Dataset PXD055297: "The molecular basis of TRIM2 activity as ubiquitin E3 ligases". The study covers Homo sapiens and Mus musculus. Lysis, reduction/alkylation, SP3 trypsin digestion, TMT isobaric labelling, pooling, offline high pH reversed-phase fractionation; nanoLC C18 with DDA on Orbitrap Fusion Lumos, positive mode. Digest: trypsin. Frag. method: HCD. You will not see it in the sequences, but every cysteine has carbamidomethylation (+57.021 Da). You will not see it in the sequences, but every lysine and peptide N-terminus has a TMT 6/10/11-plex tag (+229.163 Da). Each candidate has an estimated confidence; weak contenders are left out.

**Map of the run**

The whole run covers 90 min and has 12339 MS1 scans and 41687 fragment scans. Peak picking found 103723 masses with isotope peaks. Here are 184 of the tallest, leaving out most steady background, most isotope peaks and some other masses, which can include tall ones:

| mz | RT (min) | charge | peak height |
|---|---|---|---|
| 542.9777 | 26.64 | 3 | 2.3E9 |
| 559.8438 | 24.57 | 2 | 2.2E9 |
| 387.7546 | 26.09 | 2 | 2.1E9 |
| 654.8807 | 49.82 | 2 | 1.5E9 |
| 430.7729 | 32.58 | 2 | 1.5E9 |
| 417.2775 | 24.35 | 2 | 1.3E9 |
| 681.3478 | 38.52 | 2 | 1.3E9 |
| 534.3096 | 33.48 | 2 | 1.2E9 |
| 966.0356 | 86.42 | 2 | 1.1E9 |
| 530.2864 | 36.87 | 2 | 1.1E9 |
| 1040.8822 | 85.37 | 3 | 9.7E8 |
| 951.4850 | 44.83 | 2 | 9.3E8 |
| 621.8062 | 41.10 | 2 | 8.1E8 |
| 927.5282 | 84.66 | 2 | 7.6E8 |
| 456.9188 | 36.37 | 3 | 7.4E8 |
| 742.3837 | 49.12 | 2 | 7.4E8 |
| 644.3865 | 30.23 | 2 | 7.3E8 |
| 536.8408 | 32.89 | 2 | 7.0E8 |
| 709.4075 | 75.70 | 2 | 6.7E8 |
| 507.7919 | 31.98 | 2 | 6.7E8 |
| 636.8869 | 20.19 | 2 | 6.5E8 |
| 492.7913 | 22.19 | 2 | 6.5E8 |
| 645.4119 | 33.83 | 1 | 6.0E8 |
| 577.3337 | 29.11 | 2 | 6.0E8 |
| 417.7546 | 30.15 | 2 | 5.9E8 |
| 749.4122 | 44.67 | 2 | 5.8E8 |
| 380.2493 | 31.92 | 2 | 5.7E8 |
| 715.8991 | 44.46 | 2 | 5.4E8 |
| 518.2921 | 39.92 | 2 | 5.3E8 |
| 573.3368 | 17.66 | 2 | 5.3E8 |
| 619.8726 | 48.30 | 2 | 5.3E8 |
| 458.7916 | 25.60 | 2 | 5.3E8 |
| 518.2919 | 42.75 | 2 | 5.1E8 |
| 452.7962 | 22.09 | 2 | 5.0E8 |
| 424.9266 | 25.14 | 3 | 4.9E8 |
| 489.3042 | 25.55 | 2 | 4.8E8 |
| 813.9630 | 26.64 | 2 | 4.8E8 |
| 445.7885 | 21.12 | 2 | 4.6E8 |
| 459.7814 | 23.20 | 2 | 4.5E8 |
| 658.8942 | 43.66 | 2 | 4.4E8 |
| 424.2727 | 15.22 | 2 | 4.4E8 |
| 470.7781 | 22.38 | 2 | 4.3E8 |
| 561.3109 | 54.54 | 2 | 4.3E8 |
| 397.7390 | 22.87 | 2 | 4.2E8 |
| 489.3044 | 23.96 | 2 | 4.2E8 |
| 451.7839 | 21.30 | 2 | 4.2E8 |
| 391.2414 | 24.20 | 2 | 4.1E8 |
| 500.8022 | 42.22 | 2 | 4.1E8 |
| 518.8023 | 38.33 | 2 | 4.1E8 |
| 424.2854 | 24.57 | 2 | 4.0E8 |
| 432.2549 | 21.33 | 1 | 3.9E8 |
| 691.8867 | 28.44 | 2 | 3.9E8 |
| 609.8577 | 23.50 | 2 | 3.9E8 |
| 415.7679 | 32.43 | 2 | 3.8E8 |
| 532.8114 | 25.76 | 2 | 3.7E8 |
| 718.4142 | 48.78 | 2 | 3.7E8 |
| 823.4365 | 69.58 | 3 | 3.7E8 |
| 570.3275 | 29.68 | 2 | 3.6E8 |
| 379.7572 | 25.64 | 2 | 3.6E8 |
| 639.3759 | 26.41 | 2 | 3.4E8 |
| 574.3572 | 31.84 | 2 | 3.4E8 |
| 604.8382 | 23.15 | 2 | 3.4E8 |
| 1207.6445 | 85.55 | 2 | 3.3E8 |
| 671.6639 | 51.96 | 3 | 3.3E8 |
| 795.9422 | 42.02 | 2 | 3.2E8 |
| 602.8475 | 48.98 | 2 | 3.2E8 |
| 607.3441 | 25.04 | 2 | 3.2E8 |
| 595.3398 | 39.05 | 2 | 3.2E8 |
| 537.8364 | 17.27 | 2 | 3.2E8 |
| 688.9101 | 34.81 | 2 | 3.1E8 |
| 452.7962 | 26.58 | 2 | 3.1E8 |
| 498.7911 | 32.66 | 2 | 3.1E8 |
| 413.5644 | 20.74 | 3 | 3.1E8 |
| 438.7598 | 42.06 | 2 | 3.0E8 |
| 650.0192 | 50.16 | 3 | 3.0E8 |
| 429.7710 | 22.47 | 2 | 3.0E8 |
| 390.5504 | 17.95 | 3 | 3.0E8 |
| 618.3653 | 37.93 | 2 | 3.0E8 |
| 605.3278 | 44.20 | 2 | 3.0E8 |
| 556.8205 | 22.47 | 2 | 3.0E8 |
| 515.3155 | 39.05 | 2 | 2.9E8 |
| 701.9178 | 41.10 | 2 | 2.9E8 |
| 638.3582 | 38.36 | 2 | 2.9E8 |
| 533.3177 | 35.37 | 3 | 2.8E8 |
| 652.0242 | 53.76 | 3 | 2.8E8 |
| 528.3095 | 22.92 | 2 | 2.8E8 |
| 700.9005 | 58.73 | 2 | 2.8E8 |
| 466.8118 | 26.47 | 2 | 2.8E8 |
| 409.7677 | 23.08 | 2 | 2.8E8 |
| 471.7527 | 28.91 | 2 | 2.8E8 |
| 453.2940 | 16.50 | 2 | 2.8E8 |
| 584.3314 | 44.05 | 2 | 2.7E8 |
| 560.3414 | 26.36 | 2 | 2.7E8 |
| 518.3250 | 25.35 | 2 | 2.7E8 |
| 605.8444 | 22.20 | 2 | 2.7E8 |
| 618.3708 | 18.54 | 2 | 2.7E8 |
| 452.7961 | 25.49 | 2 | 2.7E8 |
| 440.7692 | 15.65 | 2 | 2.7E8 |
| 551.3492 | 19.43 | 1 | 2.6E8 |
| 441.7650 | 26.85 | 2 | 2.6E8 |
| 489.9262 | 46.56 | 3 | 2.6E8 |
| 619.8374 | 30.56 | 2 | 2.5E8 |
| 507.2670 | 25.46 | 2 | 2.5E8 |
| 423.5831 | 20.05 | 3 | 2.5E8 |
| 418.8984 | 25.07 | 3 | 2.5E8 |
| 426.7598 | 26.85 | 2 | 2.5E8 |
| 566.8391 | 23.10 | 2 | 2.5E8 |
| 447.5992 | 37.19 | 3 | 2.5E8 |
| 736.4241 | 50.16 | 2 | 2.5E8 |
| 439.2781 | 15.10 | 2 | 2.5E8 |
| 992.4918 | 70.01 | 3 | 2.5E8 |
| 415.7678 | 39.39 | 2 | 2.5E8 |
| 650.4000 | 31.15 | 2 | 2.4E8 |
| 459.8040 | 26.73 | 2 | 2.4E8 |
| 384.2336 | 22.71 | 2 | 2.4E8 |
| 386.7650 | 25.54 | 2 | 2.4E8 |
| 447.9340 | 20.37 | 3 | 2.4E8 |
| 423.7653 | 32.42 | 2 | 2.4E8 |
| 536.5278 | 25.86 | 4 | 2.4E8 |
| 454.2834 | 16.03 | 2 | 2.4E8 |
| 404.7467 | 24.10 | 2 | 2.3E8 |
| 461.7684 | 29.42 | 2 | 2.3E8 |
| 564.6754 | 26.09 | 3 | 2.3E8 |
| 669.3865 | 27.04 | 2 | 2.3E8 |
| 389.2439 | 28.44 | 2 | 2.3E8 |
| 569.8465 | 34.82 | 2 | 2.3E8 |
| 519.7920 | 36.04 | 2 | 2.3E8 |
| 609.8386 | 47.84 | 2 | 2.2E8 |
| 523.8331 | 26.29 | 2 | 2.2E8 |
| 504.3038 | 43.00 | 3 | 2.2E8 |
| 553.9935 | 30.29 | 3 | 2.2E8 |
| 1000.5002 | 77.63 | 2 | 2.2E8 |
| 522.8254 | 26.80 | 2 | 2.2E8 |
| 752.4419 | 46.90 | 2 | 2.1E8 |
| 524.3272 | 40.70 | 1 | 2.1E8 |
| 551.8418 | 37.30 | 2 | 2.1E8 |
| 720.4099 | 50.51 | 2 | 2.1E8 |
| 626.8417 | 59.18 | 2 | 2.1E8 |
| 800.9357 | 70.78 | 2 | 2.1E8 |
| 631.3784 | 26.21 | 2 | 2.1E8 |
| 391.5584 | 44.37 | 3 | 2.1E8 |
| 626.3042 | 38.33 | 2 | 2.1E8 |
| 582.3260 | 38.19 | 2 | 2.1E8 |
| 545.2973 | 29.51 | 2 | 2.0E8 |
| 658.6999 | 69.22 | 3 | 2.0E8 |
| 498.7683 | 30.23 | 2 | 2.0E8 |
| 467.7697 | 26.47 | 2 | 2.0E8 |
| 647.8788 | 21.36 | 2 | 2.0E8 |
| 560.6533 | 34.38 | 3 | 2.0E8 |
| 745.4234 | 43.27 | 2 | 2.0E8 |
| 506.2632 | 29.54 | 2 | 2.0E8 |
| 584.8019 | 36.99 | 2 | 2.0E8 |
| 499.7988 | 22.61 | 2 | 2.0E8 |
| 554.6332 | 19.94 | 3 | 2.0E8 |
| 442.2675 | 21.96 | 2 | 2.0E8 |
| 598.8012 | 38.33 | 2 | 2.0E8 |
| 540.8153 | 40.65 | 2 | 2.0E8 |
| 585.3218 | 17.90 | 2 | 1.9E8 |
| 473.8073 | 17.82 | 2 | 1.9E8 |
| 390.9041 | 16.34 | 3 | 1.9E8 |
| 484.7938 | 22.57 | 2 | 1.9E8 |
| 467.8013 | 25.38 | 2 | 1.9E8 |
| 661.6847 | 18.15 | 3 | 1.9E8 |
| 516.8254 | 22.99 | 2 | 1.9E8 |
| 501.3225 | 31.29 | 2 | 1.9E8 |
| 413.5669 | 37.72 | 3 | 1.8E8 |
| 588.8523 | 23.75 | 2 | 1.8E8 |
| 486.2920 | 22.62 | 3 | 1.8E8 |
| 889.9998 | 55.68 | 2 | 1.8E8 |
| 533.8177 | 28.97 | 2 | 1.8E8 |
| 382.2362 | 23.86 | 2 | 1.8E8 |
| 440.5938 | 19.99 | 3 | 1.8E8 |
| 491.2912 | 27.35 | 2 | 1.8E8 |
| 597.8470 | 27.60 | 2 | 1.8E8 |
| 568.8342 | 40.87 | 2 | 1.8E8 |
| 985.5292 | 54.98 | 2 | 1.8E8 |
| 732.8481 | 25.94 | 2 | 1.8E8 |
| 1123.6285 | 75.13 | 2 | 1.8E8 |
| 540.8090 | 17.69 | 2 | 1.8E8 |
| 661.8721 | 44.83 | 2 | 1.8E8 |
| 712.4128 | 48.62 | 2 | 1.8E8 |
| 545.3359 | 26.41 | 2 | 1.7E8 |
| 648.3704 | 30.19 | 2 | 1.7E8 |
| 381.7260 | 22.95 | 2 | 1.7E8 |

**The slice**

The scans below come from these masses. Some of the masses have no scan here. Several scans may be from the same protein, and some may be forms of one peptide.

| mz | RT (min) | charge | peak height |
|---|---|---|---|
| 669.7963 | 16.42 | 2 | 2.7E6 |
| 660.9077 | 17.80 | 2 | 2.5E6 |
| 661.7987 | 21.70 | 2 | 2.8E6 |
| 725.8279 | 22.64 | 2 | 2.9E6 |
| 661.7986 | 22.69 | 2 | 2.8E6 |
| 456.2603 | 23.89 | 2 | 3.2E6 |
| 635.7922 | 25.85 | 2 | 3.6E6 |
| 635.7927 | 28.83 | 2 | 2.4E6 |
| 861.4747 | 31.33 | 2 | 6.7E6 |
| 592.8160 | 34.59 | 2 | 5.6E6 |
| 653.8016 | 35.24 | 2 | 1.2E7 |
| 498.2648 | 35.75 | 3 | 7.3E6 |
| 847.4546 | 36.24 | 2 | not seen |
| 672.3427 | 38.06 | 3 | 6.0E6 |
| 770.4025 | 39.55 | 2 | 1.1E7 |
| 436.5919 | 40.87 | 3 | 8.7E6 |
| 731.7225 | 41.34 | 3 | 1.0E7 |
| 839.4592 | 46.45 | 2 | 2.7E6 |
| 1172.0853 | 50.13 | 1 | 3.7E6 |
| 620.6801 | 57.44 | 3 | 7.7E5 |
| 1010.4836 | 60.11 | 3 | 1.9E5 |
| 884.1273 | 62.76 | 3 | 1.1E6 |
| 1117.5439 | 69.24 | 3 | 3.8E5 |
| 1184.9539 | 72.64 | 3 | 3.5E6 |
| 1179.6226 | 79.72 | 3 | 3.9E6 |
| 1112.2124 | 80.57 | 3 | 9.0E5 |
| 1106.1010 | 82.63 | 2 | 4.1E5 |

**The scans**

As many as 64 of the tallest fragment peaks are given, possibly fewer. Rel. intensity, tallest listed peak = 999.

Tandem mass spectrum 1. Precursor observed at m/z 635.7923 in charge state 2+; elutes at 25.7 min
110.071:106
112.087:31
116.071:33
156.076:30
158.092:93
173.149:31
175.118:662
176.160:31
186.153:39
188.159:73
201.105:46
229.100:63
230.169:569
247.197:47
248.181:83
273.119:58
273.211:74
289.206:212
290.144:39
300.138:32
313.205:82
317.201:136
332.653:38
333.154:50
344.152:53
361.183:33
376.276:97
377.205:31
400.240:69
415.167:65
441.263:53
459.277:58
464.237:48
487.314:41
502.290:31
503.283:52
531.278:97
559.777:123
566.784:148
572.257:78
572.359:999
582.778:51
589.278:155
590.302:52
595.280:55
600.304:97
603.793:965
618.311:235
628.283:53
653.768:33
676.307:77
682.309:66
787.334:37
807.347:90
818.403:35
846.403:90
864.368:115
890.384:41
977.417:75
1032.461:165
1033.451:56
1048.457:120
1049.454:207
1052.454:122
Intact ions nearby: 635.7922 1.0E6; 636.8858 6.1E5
Likeliest peptide: SM[Oxidation]MSPMADR (0.99)
Protein: Protein SON (Son, Q9QX47)
Labelled peaks: y1 175.118, y2 290.144, y3 361.183, y5 589.278, y6 676.307, y7 807.347, b1 317.201, b2 464.237, b3 595.280, b4 682.309, y1-NH3 158.092, y2-NH3 273.119, y3-NH3 344.152, y8-CH4SO 890.384, b2-CH4SO 400.240, b3-CH4SO 531.278, b4-CH4SO 618.311, b6-CH4SO 846.403, b8-CH4SO 1032.461, a1 289.206, parent-CH4SO^2 603.793, internal PMA 300.138, imm R-NH3 112.087, intact tag 230.169

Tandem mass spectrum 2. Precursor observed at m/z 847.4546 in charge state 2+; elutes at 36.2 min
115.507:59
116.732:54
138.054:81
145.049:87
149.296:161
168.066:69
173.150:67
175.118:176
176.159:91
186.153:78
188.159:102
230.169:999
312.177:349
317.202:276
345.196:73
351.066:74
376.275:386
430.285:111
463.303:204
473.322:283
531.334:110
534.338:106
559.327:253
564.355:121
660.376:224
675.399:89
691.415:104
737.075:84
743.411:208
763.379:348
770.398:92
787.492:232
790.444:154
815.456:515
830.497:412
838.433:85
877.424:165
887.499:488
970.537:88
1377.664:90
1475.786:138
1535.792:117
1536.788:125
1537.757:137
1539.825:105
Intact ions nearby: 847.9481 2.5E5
Likeliest peptide: SLETM[Oxidation]PPETSK (0.99)
Protein: Protein SON (Son, Q9QX47)
Labelled peaks: y1 376.275, y2 463.303, y3 564.355, y5 790.444, y6 887.499, b1 317.202, b2 430.285, b3 559.327, b4 660.376, y7-CH4SO 970.537, b5-CH4SO 743.411, a3 531.334, parent-CH4SO^2 815.456, intact tag 230.169

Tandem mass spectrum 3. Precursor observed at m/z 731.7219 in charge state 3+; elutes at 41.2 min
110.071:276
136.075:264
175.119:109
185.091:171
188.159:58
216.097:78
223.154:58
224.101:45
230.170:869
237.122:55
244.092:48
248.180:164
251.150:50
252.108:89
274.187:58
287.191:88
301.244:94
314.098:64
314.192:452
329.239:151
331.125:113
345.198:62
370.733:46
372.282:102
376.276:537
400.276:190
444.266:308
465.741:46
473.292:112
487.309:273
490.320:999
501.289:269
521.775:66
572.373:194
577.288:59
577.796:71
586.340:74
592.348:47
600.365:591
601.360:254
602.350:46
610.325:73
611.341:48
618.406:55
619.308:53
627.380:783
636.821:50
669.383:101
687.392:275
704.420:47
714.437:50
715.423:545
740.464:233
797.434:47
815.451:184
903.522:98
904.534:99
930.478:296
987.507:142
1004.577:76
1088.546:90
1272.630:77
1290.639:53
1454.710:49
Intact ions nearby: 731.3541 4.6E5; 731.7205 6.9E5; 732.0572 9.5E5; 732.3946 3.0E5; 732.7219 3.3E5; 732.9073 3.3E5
Likeliest peptide: VDGVSQDGTTTYIHNK (0.99)
Protein: Transmembrane protein 181A (Tmem181a, A0A338P7C9)
Labelled peaks: y1 376.276, y2 490.320, y3 627.380, y3^2 314.192, y4 740.464, y4^2 370.733, y5 903.522, y6 1004.577, b1 329.239, b2 444.266, b3 501.289, b4 600.365, b5 687.392, b6 815.451, b7 930.478, b8 987.507, b9 1088.546, b11 1290.639, b5-H2O 669.383, b6-H2O 797.434, b11-H2O 1272.630, a1 301.244, a3 473.292, internal SQ 216.097, internal QD 244.092, internal IH 251.150, internal HN 252.108, internal SQD 331.125, imm H 110.071, imm Y 136.075, intact tag 230.170

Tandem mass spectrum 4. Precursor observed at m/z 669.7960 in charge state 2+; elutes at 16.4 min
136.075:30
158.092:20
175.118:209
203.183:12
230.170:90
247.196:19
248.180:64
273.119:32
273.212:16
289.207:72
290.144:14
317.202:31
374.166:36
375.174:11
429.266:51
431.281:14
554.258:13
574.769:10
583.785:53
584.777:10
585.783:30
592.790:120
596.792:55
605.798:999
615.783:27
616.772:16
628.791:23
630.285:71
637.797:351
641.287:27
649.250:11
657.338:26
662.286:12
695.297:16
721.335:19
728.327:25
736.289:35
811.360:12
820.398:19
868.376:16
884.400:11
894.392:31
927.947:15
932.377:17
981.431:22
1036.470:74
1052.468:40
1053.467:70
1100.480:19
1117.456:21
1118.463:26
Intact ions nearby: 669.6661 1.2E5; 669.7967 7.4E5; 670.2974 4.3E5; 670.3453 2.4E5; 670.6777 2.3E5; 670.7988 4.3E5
Likeliest peptide: SM[Oxidation]M[Oxidation]SSYTDR (0.99)
Protein: Protein SON (Son, Q9QX47)
Labelled peaks: y1 175.118, y2 290.144, y4 554.258, y5 641.287, y6 728.327, b1 317.202, y1-NH3 158.092, y2-NH3 273.119, y3-NH3 374.166, y7-CH4SO 811.360, b5-CH4SO 721.335, b6-CH4SO 884.400, b8-CH4SO 1100.480, a1 289.207, parent-CH4SO^2 637.797, imm Y 136.075, intact tag 230.170

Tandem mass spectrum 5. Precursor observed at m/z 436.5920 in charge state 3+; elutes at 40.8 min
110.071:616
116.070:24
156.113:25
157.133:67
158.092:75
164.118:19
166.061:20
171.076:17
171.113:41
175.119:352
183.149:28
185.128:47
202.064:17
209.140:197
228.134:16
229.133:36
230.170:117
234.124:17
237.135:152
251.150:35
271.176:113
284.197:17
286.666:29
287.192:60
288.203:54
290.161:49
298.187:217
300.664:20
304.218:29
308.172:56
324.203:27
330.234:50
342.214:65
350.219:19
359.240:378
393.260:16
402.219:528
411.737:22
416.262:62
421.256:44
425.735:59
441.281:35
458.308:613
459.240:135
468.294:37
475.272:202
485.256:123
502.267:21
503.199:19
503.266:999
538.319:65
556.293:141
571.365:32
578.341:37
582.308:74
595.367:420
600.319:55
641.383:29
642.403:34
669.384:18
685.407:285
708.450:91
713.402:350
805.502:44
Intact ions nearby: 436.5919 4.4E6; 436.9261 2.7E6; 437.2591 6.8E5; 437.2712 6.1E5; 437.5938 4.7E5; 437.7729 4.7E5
Likeliest peptide: GDTPLHVAIR (0.99)
Protein: Kinase D-interacting substrate of 220 kDa (Kidins220, E9Q9B7)
Labelled peaks: y1 175.119, y2 288.203, y3 359.240, y4 458.308, y5 595.367, y5^2 298.187, y6 708.450, y7 805.502, b1 287.192, b2 402.219, b3 503.266, b4 600.319, b5 713.402, b6^2 425.735, b7^2 475.272, y1-NH3 158.092, y2-NH3 271.176, y3-NH3 342.214, y4-NH3 441.281, y5-NH3 578.341, b3-H2O 485.256, b4-H2O 582.308, a5 685.407, internal AI-CO 157.133, internal VA 171.113, internal AI 185.128, internal HV-CO 209.140, internal HV 237.135, internal LH 251.150, internal VAI 284.197, internal HVA 308.172, internal LHV 350.219, internal LHVA 421.256, imm H 110.071, intact tag 230.170

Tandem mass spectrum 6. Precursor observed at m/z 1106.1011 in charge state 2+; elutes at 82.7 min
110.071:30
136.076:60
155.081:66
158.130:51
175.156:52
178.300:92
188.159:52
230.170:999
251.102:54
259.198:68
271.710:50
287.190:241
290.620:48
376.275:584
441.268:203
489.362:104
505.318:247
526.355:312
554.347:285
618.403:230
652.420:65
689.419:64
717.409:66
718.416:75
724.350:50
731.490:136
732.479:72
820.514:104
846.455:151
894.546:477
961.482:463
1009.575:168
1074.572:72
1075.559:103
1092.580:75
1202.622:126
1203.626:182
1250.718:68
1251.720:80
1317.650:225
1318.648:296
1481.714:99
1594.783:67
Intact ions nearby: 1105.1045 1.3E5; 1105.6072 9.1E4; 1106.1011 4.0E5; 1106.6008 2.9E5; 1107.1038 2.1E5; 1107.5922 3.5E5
Likeliest peptide: GPGIYEDLQN[Deamidated]YILEK (0.99)
Protein: Thioredoxin-related transmembrane protein 4 (Tmx4, Q8C0L0)
Labelled peaks: y1 376.275, y2 505.318, y3 618.403, y4 731.490, y5 894.546, y6 1009.575, y8 1250.718, b1 287.190, b3 441.268, b4 554.347, b5 717.409, b6 846.455, b7 961.482, b8 1074.572, b9 1202.622, b10 1317.650, a1 259.198, a4 526.355, a5 689.419, internal PG 155.081, imm Y 136.076, intact tag 230.170, b9 isotope 1203.626, y8 isotope 1251.720, b10 isotope 1318.648

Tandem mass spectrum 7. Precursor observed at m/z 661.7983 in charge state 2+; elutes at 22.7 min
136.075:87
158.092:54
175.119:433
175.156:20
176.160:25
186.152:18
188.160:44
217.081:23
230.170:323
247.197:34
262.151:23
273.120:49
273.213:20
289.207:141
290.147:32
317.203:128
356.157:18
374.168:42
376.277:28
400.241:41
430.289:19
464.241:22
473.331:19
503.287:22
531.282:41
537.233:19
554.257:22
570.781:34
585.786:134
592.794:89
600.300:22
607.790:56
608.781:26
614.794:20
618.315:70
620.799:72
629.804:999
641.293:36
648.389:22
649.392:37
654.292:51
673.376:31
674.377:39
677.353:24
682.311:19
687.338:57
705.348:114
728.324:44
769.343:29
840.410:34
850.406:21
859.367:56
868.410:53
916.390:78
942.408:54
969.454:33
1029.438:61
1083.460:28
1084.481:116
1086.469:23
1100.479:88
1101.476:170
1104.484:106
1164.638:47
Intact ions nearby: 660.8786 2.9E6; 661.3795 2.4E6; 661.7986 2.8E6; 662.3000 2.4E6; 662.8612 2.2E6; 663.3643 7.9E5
Compared with scan 4, this peptide measures about 16.00 Da lighter. The peaks in common include scan 4's b1, y1, y2, y4, y5 and y6.
Likeliest peptide: SM[Oxidation]MSSYTDR (0.98)
Protein: Protein SON (Son, Q9QX47)
Labelled peaks: y1 175.119, y2 290.147, y4 554.257, y5 641.293, y6 728.324, y7 859.367, b1 317.203, b2 464.241, b4 682.311, b5 769.343, y1-NH3 158.092, y2-NH3 273.120, y3-NH3 374.168, y4-NH3 537.233, y6-NH3^2 356.157, b2-CH4SO 400.241, b3-CH4SO 531.282, b4-CH4SO 618.315, b5-CH4SO 705.348, b6-CH4SO 868.410, b7-CH4SO 969.454, b8-CH4SO 1084.481, a1 289.207, parent-CH4SO^2 629.804, imm Y 136.075, intact tag 230.170

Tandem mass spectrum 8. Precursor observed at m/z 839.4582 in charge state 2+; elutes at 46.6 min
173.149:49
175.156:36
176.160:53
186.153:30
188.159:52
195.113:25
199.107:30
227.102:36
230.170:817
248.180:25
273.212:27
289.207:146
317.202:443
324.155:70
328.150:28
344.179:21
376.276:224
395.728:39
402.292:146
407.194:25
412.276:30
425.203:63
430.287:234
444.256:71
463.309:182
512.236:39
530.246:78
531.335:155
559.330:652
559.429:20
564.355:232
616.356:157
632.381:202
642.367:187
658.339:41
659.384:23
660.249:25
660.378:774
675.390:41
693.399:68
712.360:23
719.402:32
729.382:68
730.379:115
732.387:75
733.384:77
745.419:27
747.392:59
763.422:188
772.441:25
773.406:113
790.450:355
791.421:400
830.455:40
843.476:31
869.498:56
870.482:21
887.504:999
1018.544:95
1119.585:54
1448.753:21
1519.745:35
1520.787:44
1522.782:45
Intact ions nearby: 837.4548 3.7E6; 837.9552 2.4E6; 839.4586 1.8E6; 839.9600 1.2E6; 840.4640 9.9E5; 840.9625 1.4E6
Against scan 2, this peptide measures about 15.99 Da lighter. The peaks in common include that scan's b2, b3, b4, y1, y2, y3, y5 and y6.
Likeliest peptide: SLETMPPETSK (0.99)
Protein: Protein SON (Son, Q9QX47)
Labelled peaks: y1 376.276, y2 463.309, y3 564.355, y4 693.399, y5 790.450, y5^2 395.728, y6 887.504, y6^2 444.256, y7 1018.544, y8 1119.585, b1 317.202, b2 430.287, b3 559.330, b4 660.378, b5 791.421, y4-H2O 675.390, y5-H2O 772.441, y6-H2O 869.498, y6-NH3 870.482, b2-H2O 412.276, b4-H2O 642.367, b5-H2O 773.406, a1 289.207, a2 402.292, a3 531.335, a4 632.381, a5 763.422, parent-H2O^2 830.455, internal PP 195.113, internal PE-CO 199.107, internal PE 227.102, internal PPE 324.155, internal PET 328.150, internal LET 344.179, internal PPET 425.203, internal PPETS 512.236, intact tag 230.170

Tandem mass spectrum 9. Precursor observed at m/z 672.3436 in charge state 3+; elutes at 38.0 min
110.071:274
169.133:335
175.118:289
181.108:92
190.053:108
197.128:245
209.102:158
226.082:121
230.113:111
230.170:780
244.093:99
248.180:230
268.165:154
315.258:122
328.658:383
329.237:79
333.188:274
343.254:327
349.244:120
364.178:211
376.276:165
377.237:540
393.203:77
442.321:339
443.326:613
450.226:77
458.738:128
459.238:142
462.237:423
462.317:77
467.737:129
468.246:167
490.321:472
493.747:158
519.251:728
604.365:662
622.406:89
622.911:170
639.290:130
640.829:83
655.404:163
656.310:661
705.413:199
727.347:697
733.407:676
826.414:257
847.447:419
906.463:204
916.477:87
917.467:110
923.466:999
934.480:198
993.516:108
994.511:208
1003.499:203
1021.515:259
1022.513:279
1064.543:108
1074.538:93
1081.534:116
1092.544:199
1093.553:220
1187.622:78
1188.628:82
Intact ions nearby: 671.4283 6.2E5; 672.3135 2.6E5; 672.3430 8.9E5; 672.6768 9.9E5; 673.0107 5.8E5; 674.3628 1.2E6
Likeliest peptide: FLNENSSAPVAHGESAR (0.99)
Protein: Kinase D-interacting substrate of 220 kDa (Kidins220, E9Q9B7)
Labelled peaks: y1 175.118, y3 333.188, y5 519.251, y6 656.310, y6^2 328.658, y7 727.347, y7^2 364.178, y8 826.414, y9 923.466, y10 994.511, y11 1081.534, b1 377.237, b2 490.321, b3 604.365, b4 733.407, b5 847.447, b6 934.480, b7 1021.515, b8 1092.544, b6-H2O 916.477, b7-H2O 1003.499, b8-H2O 1074.538, a1 349.244, a4 705.413, a7 993.516, internal PV-CO 169.133, internal AH-CO 181.108, internal PV 197.128, internal AH 209.102, internal NE-H2O 226.082, internal NE 244.093, internal APV 268.165, imm H 110.071, intact tag 230.170, b7 isotope 1022.513, b8 isotope 1093.553

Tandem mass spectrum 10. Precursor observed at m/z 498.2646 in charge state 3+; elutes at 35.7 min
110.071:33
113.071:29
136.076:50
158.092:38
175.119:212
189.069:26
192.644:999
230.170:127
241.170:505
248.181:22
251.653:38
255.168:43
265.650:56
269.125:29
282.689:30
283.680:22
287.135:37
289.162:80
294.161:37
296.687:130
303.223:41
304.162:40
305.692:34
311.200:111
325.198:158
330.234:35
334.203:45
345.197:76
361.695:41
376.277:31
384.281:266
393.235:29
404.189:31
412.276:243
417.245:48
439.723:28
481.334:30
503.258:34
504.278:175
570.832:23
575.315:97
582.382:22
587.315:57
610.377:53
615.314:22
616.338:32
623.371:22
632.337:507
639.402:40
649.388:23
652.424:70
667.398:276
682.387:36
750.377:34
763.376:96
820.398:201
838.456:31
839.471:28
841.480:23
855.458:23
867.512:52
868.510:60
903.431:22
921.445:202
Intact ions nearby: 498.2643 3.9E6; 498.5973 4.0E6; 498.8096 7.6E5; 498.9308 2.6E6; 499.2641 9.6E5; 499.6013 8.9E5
Likeliest peptide: unassigned

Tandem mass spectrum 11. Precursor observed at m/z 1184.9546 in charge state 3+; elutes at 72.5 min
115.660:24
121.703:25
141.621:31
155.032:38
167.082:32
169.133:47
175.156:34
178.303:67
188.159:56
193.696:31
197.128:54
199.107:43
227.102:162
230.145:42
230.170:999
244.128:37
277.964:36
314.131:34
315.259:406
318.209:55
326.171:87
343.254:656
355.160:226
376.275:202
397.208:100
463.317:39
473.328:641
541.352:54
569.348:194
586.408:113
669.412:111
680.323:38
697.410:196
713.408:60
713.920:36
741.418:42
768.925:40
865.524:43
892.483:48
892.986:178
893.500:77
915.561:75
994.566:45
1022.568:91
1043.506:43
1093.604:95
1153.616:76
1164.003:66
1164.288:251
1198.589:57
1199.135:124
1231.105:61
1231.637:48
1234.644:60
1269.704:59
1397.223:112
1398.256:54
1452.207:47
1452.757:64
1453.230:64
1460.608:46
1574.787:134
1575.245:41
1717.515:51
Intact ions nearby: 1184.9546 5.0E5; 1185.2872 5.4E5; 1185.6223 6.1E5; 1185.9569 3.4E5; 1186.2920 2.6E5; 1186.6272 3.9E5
Likeliest peptide: LPEQPVEAPSEIADSSM[Oxidation]TRPQESLELPK (0.90)
Protein: Protein SON (Son, Q9QX47)
Labelled peaks: y1 376.275, y2 473.328, y3 586.408, y6 915.561, y9 1269.704, y10^2 713.408, b1 343.254, b3 569.348, b4 697.410, b7 1022.568, b8 1093.604, a1 315.259, a3 541.352, a4 669.412, a7 994.566, internal PSE 314.131, internal PVE 326.171, internal PEQ 355.160, internal PVEA 397.208, internal PEQPVE 680.323, intact tag 230.170

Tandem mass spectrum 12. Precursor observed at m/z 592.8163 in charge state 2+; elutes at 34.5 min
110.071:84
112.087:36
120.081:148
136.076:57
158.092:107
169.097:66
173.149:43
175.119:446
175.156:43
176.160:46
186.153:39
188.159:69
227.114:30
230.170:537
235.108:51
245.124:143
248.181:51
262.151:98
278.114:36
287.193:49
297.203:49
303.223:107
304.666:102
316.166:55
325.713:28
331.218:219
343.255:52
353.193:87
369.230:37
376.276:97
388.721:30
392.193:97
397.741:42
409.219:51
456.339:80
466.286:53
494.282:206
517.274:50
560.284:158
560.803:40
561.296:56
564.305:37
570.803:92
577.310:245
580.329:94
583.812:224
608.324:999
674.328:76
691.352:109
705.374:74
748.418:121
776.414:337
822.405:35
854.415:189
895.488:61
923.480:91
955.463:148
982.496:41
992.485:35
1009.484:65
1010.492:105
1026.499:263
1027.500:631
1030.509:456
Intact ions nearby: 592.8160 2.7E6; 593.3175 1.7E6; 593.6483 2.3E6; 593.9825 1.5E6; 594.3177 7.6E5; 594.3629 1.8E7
Likeliest peptide: TYNPAFSR (0.99)
Protein: Transmembrane protein 181A (Tmem181a, A0A338P7C9)
Labelled peaks: y1 175.119, y2 262.151, y3 409.219, y5 577.310, y6 691.352, y7 854.415, b1 331.218, b2 494.282, b3 608.324, b4 705.374, b5 776.414, b6 923.480, y1-NH3 158.092, y2-NH3 245.124, y3-NH3 392.193, y5-NH3 560.284, y6-NH3 674.328, a1 303.223, a2 466.286, a3 580.329, a5 748.418, a6 895.488, parent-H2O^2 583.812, internal PA 169.097, internal FS 235.108, internal YN 278.114, internal PAF 316.166, imm R-NH3 112.087, imm F 120.081, imm Y 136.076, intact tag 230.170

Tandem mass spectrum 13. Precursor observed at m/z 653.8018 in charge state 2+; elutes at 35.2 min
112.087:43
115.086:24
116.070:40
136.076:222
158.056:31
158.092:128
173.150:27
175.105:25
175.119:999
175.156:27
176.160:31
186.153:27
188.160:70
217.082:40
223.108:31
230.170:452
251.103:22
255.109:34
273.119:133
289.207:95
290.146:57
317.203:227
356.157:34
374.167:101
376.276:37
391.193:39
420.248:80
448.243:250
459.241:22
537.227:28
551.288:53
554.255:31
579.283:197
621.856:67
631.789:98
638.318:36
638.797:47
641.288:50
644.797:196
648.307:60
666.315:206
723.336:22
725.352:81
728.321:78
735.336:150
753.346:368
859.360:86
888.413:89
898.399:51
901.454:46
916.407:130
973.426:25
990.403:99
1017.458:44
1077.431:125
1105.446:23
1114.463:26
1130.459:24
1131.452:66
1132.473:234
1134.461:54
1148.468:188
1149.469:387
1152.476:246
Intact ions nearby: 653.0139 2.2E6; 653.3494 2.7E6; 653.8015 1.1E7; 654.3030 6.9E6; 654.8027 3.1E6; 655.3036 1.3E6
Relative to scan 7, the neutral mass is about 15.99 Da lighter. The peaks in common include that scan's b1, y1, y2, y4, y5, y6 and y7. Moved by the same mass: that scan's b2 to 448.243, b4 to 666.315, b5 to 753.346.
Likeliest peptide: SMMSSYTDR (0.99)
Protein: Protein SON (Son, Q9QX47)
Labelled peaks: y1 175.119, y2 290.146, y3 391.193, y4 554.255, y5 641.288, y6 728.321, y7 859.360, y8 990.403, b1 317.203, b2 448.243, b3 579.283, b4 666.315, b5 753.346, b6 916.407, b7 1017.458, y1-NH3 158.092, y2-NH3 273.119, y3-NH3 374.167, y4-NH3 537.227, b4-H2O 648.307, b5-H2O 735.336, b6-H2O 898.399, a1 289.207, a2 420.248, a3 551.288, a4 638.318, a5 725.352, a6 888.413, parent-H2O^2 644.797, internal TD 217.082, internal SY-CO 223.108, internal SY 251.103, imm R-NH3 112.087, imm Y 136.076, intact tag 230.170

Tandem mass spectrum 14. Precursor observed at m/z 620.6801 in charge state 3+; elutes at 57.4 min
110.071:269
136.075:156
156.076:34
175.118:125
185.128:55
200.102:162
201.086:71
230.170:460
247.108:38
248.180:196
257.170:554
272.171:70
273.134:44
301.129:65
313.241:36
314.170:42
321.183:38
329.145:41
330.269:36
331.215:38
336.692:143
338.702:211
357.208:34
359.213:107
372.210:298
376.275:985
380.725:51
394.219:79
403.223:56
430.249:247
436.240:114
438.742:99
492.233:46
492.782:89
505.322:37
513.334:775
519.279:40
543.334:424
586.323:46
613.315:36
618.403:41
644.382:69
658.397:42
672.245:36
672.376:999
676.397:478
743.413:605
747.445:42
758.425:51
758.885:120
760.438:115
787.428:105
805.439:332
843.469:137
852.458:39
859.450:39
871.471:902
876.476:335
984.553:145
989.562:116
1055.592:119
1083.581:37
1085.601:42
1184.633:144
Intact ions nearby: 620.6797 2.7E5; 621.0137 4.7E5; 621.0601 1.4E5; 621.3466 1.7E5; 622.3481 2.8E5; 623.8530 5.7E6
Likeliest peptide: EAIEAQLAEYHK (0.99)
Protein: Kinetochore protein NDC80 homolog (Ndc80, Q9D0F1)
Labelled peaks: y1 376.275, y2 513.334, y2^2 257.170, y3 676.397, y3^2 338.702, y4 805.439, y4^2 403.223, y5 876.476, y5^2 438.742, y6 989.562, b1 359.213, b2 430.249, b3 543.334, b4 672.376, b5 743.413, b6 871.471, b7 984.553, b8 1055.592, b9 1184.633, y4-H2O 787.428, y4-H2O^2 394.219, y5-NH3 859.450, y8-NH3^2 586.323, a1 331.215, a4 644.382, internal AI 185.128, internal AQ 200.102, internal EA 201.086, internal YH-CO 273.134, internal YH 301.129, internal AIE 314.170, internal EAQ 329.145, imm H 110.071, imm Y 136.075, intact tag 230.170

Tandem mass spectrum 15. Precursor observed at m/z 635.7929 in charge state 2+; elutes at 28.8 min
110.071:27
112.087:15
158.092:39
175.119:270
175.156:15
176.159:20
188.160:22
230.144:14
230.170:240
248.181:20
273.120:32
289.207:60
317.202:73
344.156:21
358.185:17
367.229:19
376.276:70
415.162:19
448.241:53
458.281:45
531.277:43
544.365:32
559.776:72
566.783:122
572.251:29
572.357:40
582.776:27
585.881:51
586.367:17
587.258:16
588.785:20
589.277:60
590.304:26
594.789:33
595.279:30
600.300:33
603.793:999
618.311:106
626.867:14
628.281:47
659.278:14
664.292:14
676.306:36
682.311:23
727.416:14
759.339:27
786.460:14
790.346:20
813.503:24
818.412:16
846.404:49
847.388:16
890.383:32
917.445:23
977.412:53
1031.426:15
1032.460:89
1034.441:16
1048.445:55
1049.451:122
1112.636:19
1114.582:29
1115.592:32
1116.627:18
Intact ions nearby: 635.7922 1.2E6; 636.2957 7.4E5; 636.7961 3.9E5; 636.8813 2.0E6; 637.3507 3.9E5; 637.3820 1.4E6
The same precursor as scan 1, but 3 min later. A modification may sit on another residue here, which would move the fragments between the two sites. The peaks in common include scan 1's b1, b3, b4, y1, y5 and y6.
Likeliest peptide: SMM[Oxidation]SPMADR (0.95)
Protein: Protein SON (Son, Q9QX47)
Labelled peaks: y1 175.119, y5 589.277, y6 676.306, b1 317.202, b2 448.241, b3 595.279, b4 682.311, y1-NH3 158.092, y2-NH3 273.120, y3-NH3 344.156, y5-NH3 572.251, y6-NH3 659.278, y8-CH4SO 890.383, b3-CH4SO 531.277, b4-CH4SO 618.311, b6-CH4SO 846.404, b7-CH4SO 917.445, a1 289.207, parent-CH4SO^2 603.793, internal PMAD 415.162, imm R-NH3 112.087, intact tag 230.170

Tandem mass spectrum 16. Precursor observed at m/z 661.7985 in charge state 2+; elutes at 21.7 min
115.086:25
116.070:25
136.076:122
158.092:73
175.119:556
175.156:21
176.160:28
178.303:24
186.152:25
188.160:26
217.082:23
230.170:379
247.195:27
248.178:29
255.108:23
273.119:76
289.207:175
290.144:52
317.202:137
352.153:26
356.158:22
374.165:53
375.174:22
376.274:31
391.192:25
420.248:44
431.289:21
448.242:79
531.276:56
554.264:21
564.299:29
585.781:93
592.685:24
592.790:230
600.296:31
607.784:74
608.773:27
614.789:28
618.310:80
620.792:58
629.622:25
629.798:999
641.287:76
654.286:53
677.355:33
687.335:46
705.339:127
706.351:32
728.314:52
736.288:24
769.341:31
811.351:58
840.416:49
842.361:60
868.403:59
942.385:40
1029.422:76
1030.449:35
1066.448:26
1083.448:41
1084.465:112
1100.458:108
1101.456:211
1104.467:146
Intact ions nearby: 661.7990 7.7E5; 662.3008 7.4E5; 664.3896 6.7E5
The same precursor as scan 7. A modification may sit on another residue here, which would move the fragments between the two sites. The peaks in common include scan 7's b1, b5, y1, y2, y5 and y6.
Likeliest peptide: SMM[Oxidation]SSYTDR (0.95)
Protein: Protein SON (Son, Q9QX47)
Labelled peaks: y1 175.119, y2 290.144, y3 391.192, y5 641.287, y6 728.314, b1 317.202, b2 448.242, b5 769.341, y1-NH3 158.092, y2-NH3 273.119, y3-NH3 374.165, b3-CH4SO 531.276, b4-CH4SO 618.310, b5-CH4SO 705.339, b6-CH4SO 868.403, a1 289.207, a2 420.248, parent-CH4SO^2 629.798, internal SYT 352.153, imm Y 136.076, intact tag 230.170

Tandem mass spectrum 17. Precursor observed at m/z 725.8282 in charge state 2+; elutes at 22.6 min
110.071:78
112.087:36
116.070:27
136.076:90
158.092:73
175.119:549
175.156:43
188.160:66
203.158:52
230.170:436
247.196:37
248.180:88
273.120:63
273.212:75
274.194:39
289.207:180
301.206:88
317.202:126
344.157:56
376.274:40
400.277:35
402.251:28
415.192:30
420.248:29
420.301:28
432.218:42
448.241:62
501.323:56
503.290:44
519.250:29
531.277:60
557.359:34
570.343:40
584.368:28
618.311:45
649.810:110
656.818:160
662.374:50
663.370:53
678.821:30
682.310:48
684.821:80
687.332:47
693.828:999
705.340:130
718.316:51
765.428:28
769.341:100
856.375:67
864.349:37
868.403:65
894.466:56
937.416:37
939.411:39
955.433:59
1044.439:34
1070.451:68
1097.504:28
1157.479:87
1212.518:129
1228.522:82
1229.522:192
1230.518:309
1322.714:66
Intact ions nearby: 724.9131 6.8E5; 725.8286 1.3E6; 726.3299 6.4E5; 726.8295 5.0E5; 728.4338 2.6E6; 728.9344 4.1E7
Likeliest peptide: SMM[Oxidation]SSYSAADR (0.95)
Protein: Protein SON (Son, Q9QX47)
Labelled peaks: y1 175.119, y4 432.218, y5 519.250, y8 856.375, b1 317.202, b2 448.241, b4 682.310, b5 769.341, y1-NH3 158.092, y2-NH3 273.120, y3-NH3 344.157, y4-NH3 415.192, y9-CH4SO 939.411, y10-CH4SO 1070.451, b3-CH4SO 531.277, b4-CH4SO 618.311, b5-CH4SO 705.340, b6-CH4SO 868.403, b7-CH4SO 955.433, b9-CH4SO 1097.504, a1 289.207, a2 420.248, parent-CH4SO^2 693.828, imm R-NH3 112.087, imm Y 136.076, intact tag 230.170

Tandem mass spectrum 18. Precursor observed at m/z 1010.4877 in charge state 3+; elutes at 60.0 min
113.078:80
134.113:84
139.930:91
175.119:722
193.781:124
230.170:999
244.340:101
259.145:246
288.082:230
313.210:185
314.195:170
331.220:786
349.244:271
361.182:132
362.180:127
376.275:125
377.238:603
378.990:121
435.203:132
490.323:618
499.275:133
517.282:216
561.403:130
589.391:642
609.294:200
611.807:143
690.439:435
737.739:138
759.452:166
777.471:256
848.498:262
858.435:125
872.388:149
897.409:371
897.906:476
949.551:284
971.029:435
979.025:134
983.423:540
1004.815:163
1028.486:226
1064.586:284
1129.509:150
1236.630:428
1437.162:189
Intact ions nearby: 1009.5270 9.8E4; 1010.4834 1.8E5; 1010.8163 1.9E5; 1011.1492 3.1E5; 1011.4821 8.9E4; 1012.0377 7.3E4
Likeliest peptide: FLVTSATN[Deamidated]GDISCSEATGVQEDADRR (0.85)
Protein: Kinase D-interacting substrate of 220 kDa (Kidins220, E9Q9B7)
Labelled peaks: y1 175.119, y2 331.220, y4 517.282, y4^2 259.145, y11^2 609.294, y16^2 897.409, y18^2 983.423, b1 377.238, b2 490.323, b3 589.391, b4 690.439, b5 777.471, b6 848.498, b7 949.551, b8 1064.586, b10 1236.630, y2-H2O 313.210, y2-NH3 314.195, y4-H2O 499.275, y7-NH3 872.388, y9-NH3 1028.486, y10-NH3 1129.509, b5-H2O 759.452, a1 349.244, a3 561.403, parent-NH3^3 1004.815, internal N[Deamidated]GD 288.082, intact tag 230.170, y16^2 isotope 897.906

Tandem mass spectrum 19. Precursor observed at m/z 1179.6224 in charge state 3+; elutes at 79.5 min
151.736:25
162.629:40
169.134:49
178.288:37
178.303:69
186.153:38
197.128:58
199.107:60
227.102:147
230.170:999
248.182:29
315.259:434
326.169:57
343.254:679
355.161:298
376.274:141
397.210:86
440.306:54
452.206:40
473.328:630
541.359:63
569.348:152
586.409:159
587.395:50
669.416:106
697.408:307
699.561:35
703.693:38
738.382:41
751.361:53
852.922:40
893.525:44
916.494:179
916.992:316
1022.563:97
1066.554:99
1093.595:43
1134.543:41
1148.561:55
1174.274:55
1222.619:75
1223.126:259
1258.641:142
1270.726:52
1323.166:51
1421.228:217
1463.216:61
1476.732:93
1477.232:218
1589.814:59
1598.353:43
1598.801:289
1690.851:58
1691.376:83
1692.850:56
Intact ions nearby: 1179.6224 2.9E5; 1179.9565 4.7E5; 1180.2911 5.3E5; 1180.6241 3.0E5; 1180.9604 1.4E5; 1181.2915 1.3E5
Against scan 11, this peptide measures about 16.00 Da lighter. The peaks in common include that scan's b1, b3, b4, b7, b8, y1, y2 and y3.
Likeliest peptide: LPEQPVEAPSEIADSSMTRPQESLELPK (0.90)
Protein: Protein SON (Son, Q9QX47)
Labelled peaks: y1 376.274, y2 473.328, y3 586.409, y14^2 916.494, y20^2 1222.619, b1 343.254, b2 440.306, b3 569.348, b4 697.408, b6 893.525, b7 1022.563, b8 1093.595, a1 315.259, a3 541.359, a4 669.416, internal PVE 326.169, internal PEQ 355.161, intact tag 230.170, y14^2 isotope 916.992

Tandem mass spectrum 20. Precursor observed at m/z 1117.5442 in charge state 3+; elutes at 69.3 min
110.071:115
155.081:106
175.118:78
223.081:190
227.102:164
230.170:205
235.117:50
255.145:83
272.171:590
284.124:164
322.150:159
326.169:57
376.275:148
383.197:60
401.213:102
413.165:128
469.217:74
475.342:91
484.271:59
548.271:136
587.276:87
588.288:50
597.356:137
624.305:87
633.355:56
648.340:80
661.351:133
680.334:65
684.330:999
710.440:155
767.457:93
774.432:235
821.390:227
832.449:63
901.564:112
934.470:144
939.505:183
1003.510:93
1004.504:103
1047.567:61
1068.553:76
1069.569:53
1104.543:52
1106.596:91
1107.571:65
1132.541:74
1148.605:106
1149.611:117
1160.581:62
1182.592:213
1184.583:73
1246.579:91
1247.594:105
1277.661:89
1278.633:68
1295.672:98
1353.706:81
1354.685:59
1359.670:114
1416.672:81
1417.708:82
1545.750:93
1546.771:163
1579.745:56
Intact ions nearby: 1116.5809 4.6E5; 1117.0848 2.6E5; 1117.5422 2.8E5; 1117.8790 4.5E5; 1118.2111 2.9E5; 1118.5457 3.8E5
Likeliest peptide: GM[Oxidation]NLLGGDENLGPEVGM[Oxidation]QETLLHPGEEPR (0.99)
Protein: Protein SON (Son, Q9QX47)
Labelled peaks: y1 175.118, y2 272.171, y3 401.213, y5 587.276, y6 684.330, y7 821.390, y8 934.470, y9 1047.567, y10 1148.605, y11 1277.661, b3 548.271, b4 661.351, b5 774.432, b8 1003.510, b9 1132.541, b10 1246.579, b11 1359.670, b12 1416.672, y2-NH3 255.145, y3-H2O 383.197, y14-CH4SO 1545.750, b3-CH4SO 484.271, b4-CH4SO 597.356, b5-CH4SO 710.440, b6-CH4SO 767.457, b8-CH4SO 939.505, b9-CH4SO 1068.553, b10-CH4SO 1182.592, b11-CH4SO 1295.672, b28-H2O^2 1579.745, a4 633.355, internal GP 155.081, internal PE 227.102, internal HP 235.117, internal GPE 284.124, internal PEV 326.169, internal PGEE 413.165, imm H 110.071, intact tag 230.170, y10 isotope 1149.611

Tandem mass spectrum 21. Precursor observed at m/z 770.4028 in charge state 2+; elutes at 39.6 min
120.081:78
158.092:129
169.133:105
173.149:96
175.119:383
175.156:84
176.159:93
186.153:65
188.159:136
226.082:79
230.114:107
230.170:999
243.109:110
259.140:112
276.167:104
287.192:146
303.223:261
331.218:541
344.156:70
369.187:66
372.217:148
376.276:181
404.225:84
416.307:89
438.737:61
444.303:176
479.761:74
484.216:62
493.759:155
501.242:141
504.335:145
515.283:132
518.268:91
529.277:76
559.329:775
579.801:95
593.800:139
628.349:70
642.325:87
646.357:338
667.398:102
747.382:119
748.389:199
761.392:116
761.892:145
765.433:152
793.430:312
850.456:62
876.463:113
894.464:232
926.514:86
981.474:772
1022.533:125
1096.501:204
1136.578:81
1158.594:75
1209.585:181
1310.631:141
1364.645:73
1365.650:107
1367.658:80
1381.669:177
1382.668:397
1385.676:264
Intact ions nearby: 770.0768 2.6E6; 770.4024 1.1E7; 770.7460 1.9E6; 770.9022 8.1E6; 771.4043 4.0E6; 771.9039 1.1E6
Likeliest peptide: TIDSFTQNQTR (0.99)
Protein: Kinase D-interacting substrate of 220 kDa (Kidins220, E9Q9B7)
Labelled peaks: y1 175.119, y2 276.167, y3 404.225, y4 518.268, y8 981.474, y9 1096.501, y10 1209.585, b1 331.218, b2 444.303, b3 559.329, b4 646.357, b5 793.430, b7 1022.533, b8 1136.578, y1-NH3 158.092, y2-NH3 259.140, y4-NH3 501.242, b4-H2O 628.349, b6-H2O 876.463, a1 303.223, a2 416.307, a5 765.433, parent-H2O^2 761.392, parent-NH3^2 761.892, internal TQ 230.114, internal QN 243.109, internal TQN 344.156, imm F 120.081, intact tag 230.170

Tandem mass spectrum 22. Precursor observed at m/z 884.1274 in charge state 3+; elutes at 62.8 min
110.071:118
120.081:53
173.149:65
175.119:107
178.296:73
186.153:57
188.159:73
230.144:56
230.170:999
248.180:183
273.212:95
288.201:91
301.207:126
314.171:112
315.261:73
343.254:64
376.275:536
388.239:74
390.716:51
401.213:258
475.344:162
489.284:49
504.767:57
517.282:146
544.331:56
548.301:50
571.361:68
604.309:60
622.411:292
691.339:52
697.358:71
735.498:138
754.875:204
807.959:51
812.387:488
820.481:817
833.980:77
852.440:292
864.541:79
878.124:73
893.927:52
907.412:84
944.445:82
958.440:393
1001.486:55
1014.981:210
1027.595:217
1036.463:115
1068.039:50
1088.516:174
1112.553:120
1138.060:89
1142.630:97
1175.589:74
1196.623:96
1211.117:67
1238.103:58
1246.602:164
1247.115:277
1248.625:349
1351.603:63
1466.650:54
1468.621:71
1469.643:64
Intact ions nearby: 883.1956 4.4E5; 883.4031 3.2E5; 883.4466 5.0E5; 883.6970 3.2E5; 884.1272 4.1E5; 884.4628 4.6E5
Likeliest peptide: ASESSSEEKDDYEIFVK (0.99)
Protein: Protein SON (Son, Q9QX47)
Labelled peaks: y1 376.275, y2 475.344, y3 622.411, y4 735.498, y5 864.541, y6 1027.595, y7 1142.630, y9^2 807.959, y16^2 1175.589, b1 301.207, b2 388.239, b3 517.282, b4 604.309, b5 691.339, b7 907.412, b8 1036.463, b9^2 697.358, b10^2 754.875, b11^2 812.387, b12^2 893.927, b13^2 958.440, b14^2 1014.981, b15^2 1088.516, b16^2 1138.060, a1 273.212, a3 489.284, parent-H2O^3 878.124, imm F 120.081, intact tag 230.170

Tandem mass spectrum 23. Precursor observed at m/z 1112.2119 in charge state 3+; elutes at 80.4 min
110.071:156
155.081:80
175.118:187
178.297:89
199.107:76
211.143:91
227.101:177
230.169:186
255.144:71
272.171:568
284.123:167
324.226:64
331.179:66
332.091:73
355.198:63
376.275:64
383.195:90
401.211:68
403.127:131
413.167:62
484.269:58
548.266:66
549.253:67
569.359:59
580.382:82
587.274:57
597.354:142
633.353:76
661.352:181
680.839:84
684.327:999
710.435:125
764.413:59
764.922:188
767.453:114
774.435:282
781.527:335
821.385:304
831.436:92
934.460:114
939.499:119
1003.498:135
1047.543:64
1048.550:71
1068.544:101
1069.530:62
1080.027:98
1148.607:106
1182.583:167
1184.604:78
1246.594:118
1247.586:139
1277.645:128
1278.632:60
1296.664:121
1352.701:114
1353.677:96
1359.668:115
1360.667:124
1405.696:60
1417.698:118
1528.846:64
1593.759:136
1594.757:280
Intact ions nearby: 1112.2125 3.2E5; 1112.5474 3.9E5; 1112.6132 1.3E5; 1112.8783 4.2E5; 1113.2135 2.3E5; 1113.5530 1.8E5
Relative to scan 20, this peptide measures about 16.00 Da lighter. Recurring here: scan 20's y3, y5, y6, y7, y8, y9, y10 and y11.
Likeliest peptide: GM[Oxidation]NLLGGDENLGPEVGMQETLLHPGEEPR (0.99)
Protein: Protein SON (Son, Q9QX47)
Labelled peaks: y1 175.118, y2 272.171, y3 401.211, y5 587.274, y6 684.327, y7 821.385, y8 934.460, y9 1047.543, y10 1148.607, y11 1277.645, y12 1405.696, y14 1593.759, b3 548.266, b4 661.352, b5 774.435, b8 1003.498, b10 1246.594, b11 1359.668, y2-NH3 255.144, b3-CH4SO 484.269, b4-CH4SO 597.354, b5-CH4SO 710.435, b6-CH4SO 767.453, b8-CH4SO 939.499, b9-CH4SO 1068.544, b10-CH4SO 1182.583, a4 633.353, internal GP 155.081, internal PE-CO 199.107, internal PE 227.101, internal GPE 284.123, internal PGEE 413.167, imm H 110.071, intact tag 230.169, y9 isotope 1048.550, b11 isotope 1360.667

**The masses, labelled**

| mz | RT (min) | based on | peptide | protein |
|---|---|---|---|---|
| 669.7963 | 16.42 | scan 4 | SM[Oxidation]M[Oxidation]SSYTDR | Son |
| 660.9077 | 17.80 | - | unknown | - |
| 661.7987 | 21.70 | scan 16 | SMM[Oxidation]SSYTDR | Son |
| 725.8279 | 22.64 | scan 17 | SMM[Oxidation]SSYSAADR | Son |
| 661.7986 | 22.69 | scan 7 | SM[Oxidation]MSSYTDR | Son |
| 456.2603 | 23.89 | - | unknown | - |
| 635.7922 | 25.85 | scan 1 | SM[Oxidation]MSPMADR | Son |
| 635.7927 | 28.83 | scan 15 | SMM[Oxidation]SPMADR | Son |
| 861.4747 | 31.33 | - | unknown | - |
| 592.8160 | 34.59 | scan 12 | TYNPAFSR | Tmem181a |
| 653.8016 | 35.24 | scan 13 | SMMSSYTDR | Son |
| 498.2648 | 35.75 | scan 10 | unknown | - |
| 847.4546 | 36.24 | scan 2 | SLETM[Oxidation]PPETSK | Son |
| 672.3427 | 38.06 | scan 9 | FLNENSSAPVAHGESAR | Kidins220 |
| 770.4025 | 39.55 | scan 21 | TIDSFTQNQTR | Kidins220 |
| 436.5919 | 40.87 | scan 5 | GDTPLHVAIR | Kidins220 |
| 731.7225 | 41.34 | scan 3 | VDGVSQDGTTTYIHNK | Tmem181a |
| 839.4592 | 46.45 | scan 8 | SLETMPPETSK | Son |
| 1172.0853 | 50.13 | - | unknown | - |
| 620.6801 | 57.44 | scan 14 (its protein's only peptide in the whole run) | EAIEAQLAEYHK | Ndc80 (rests on one peptide) |
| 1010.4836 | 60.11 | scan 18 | FLVTSATN[Deamidated]GDISCSEATGVQEDADRR | Kidins220 |
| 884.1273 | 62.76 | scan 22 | ASESSSEEKDDYEIFVK | Son |
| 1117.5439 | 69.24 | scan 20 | GM[Oxidation]NLLGGDENLGPEVGM[Oxidation]QETLLHPGEEPR | Son |
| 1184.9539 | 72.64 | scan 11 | LPEQPVEAPSEIADSSM[Oxidation]TRPQESLELPK | Son |
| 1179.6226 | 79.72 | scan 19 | LPEQPVEAPSEIADSSMTRPQESLELPK | Son |
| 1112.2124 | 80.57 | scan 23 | GM[Oxidation]NLLGGDENLGPEVGMQETLLHPGEEPR | Son |
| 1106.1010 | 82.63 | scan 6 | GPGIYEDLQN[Deamidated]YILEK | Tmx4 |

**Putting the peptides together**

- Scans 1, 2, 4, 7, 8, 11, 13, 15, 16, 17, 19, 20, 22 and 23: 7 peptides of Protein SON (Son, Q9QX47). These scans cover residues 274-284, 334-361, 1068-1076, 1086-1096, 1108-1116, 1515-1543 and 1804-1820 of its 2444 residues.
- Scans 3 and 12: 2 peptides of Transmembrane protein 181A (Tmem181a, A0A338P7C9). These scans cover residues 140-155 and 207-214 of its 515 residues.
- Scans 5, 9, 18 and 21: 4 peptides of Kinase D-interacting substrate of 220 kDa (Kidins220, E9Q9B7). These scans cover residues 368-377, 758-768, 855-880 and 1313-1329 of its 1793 residues.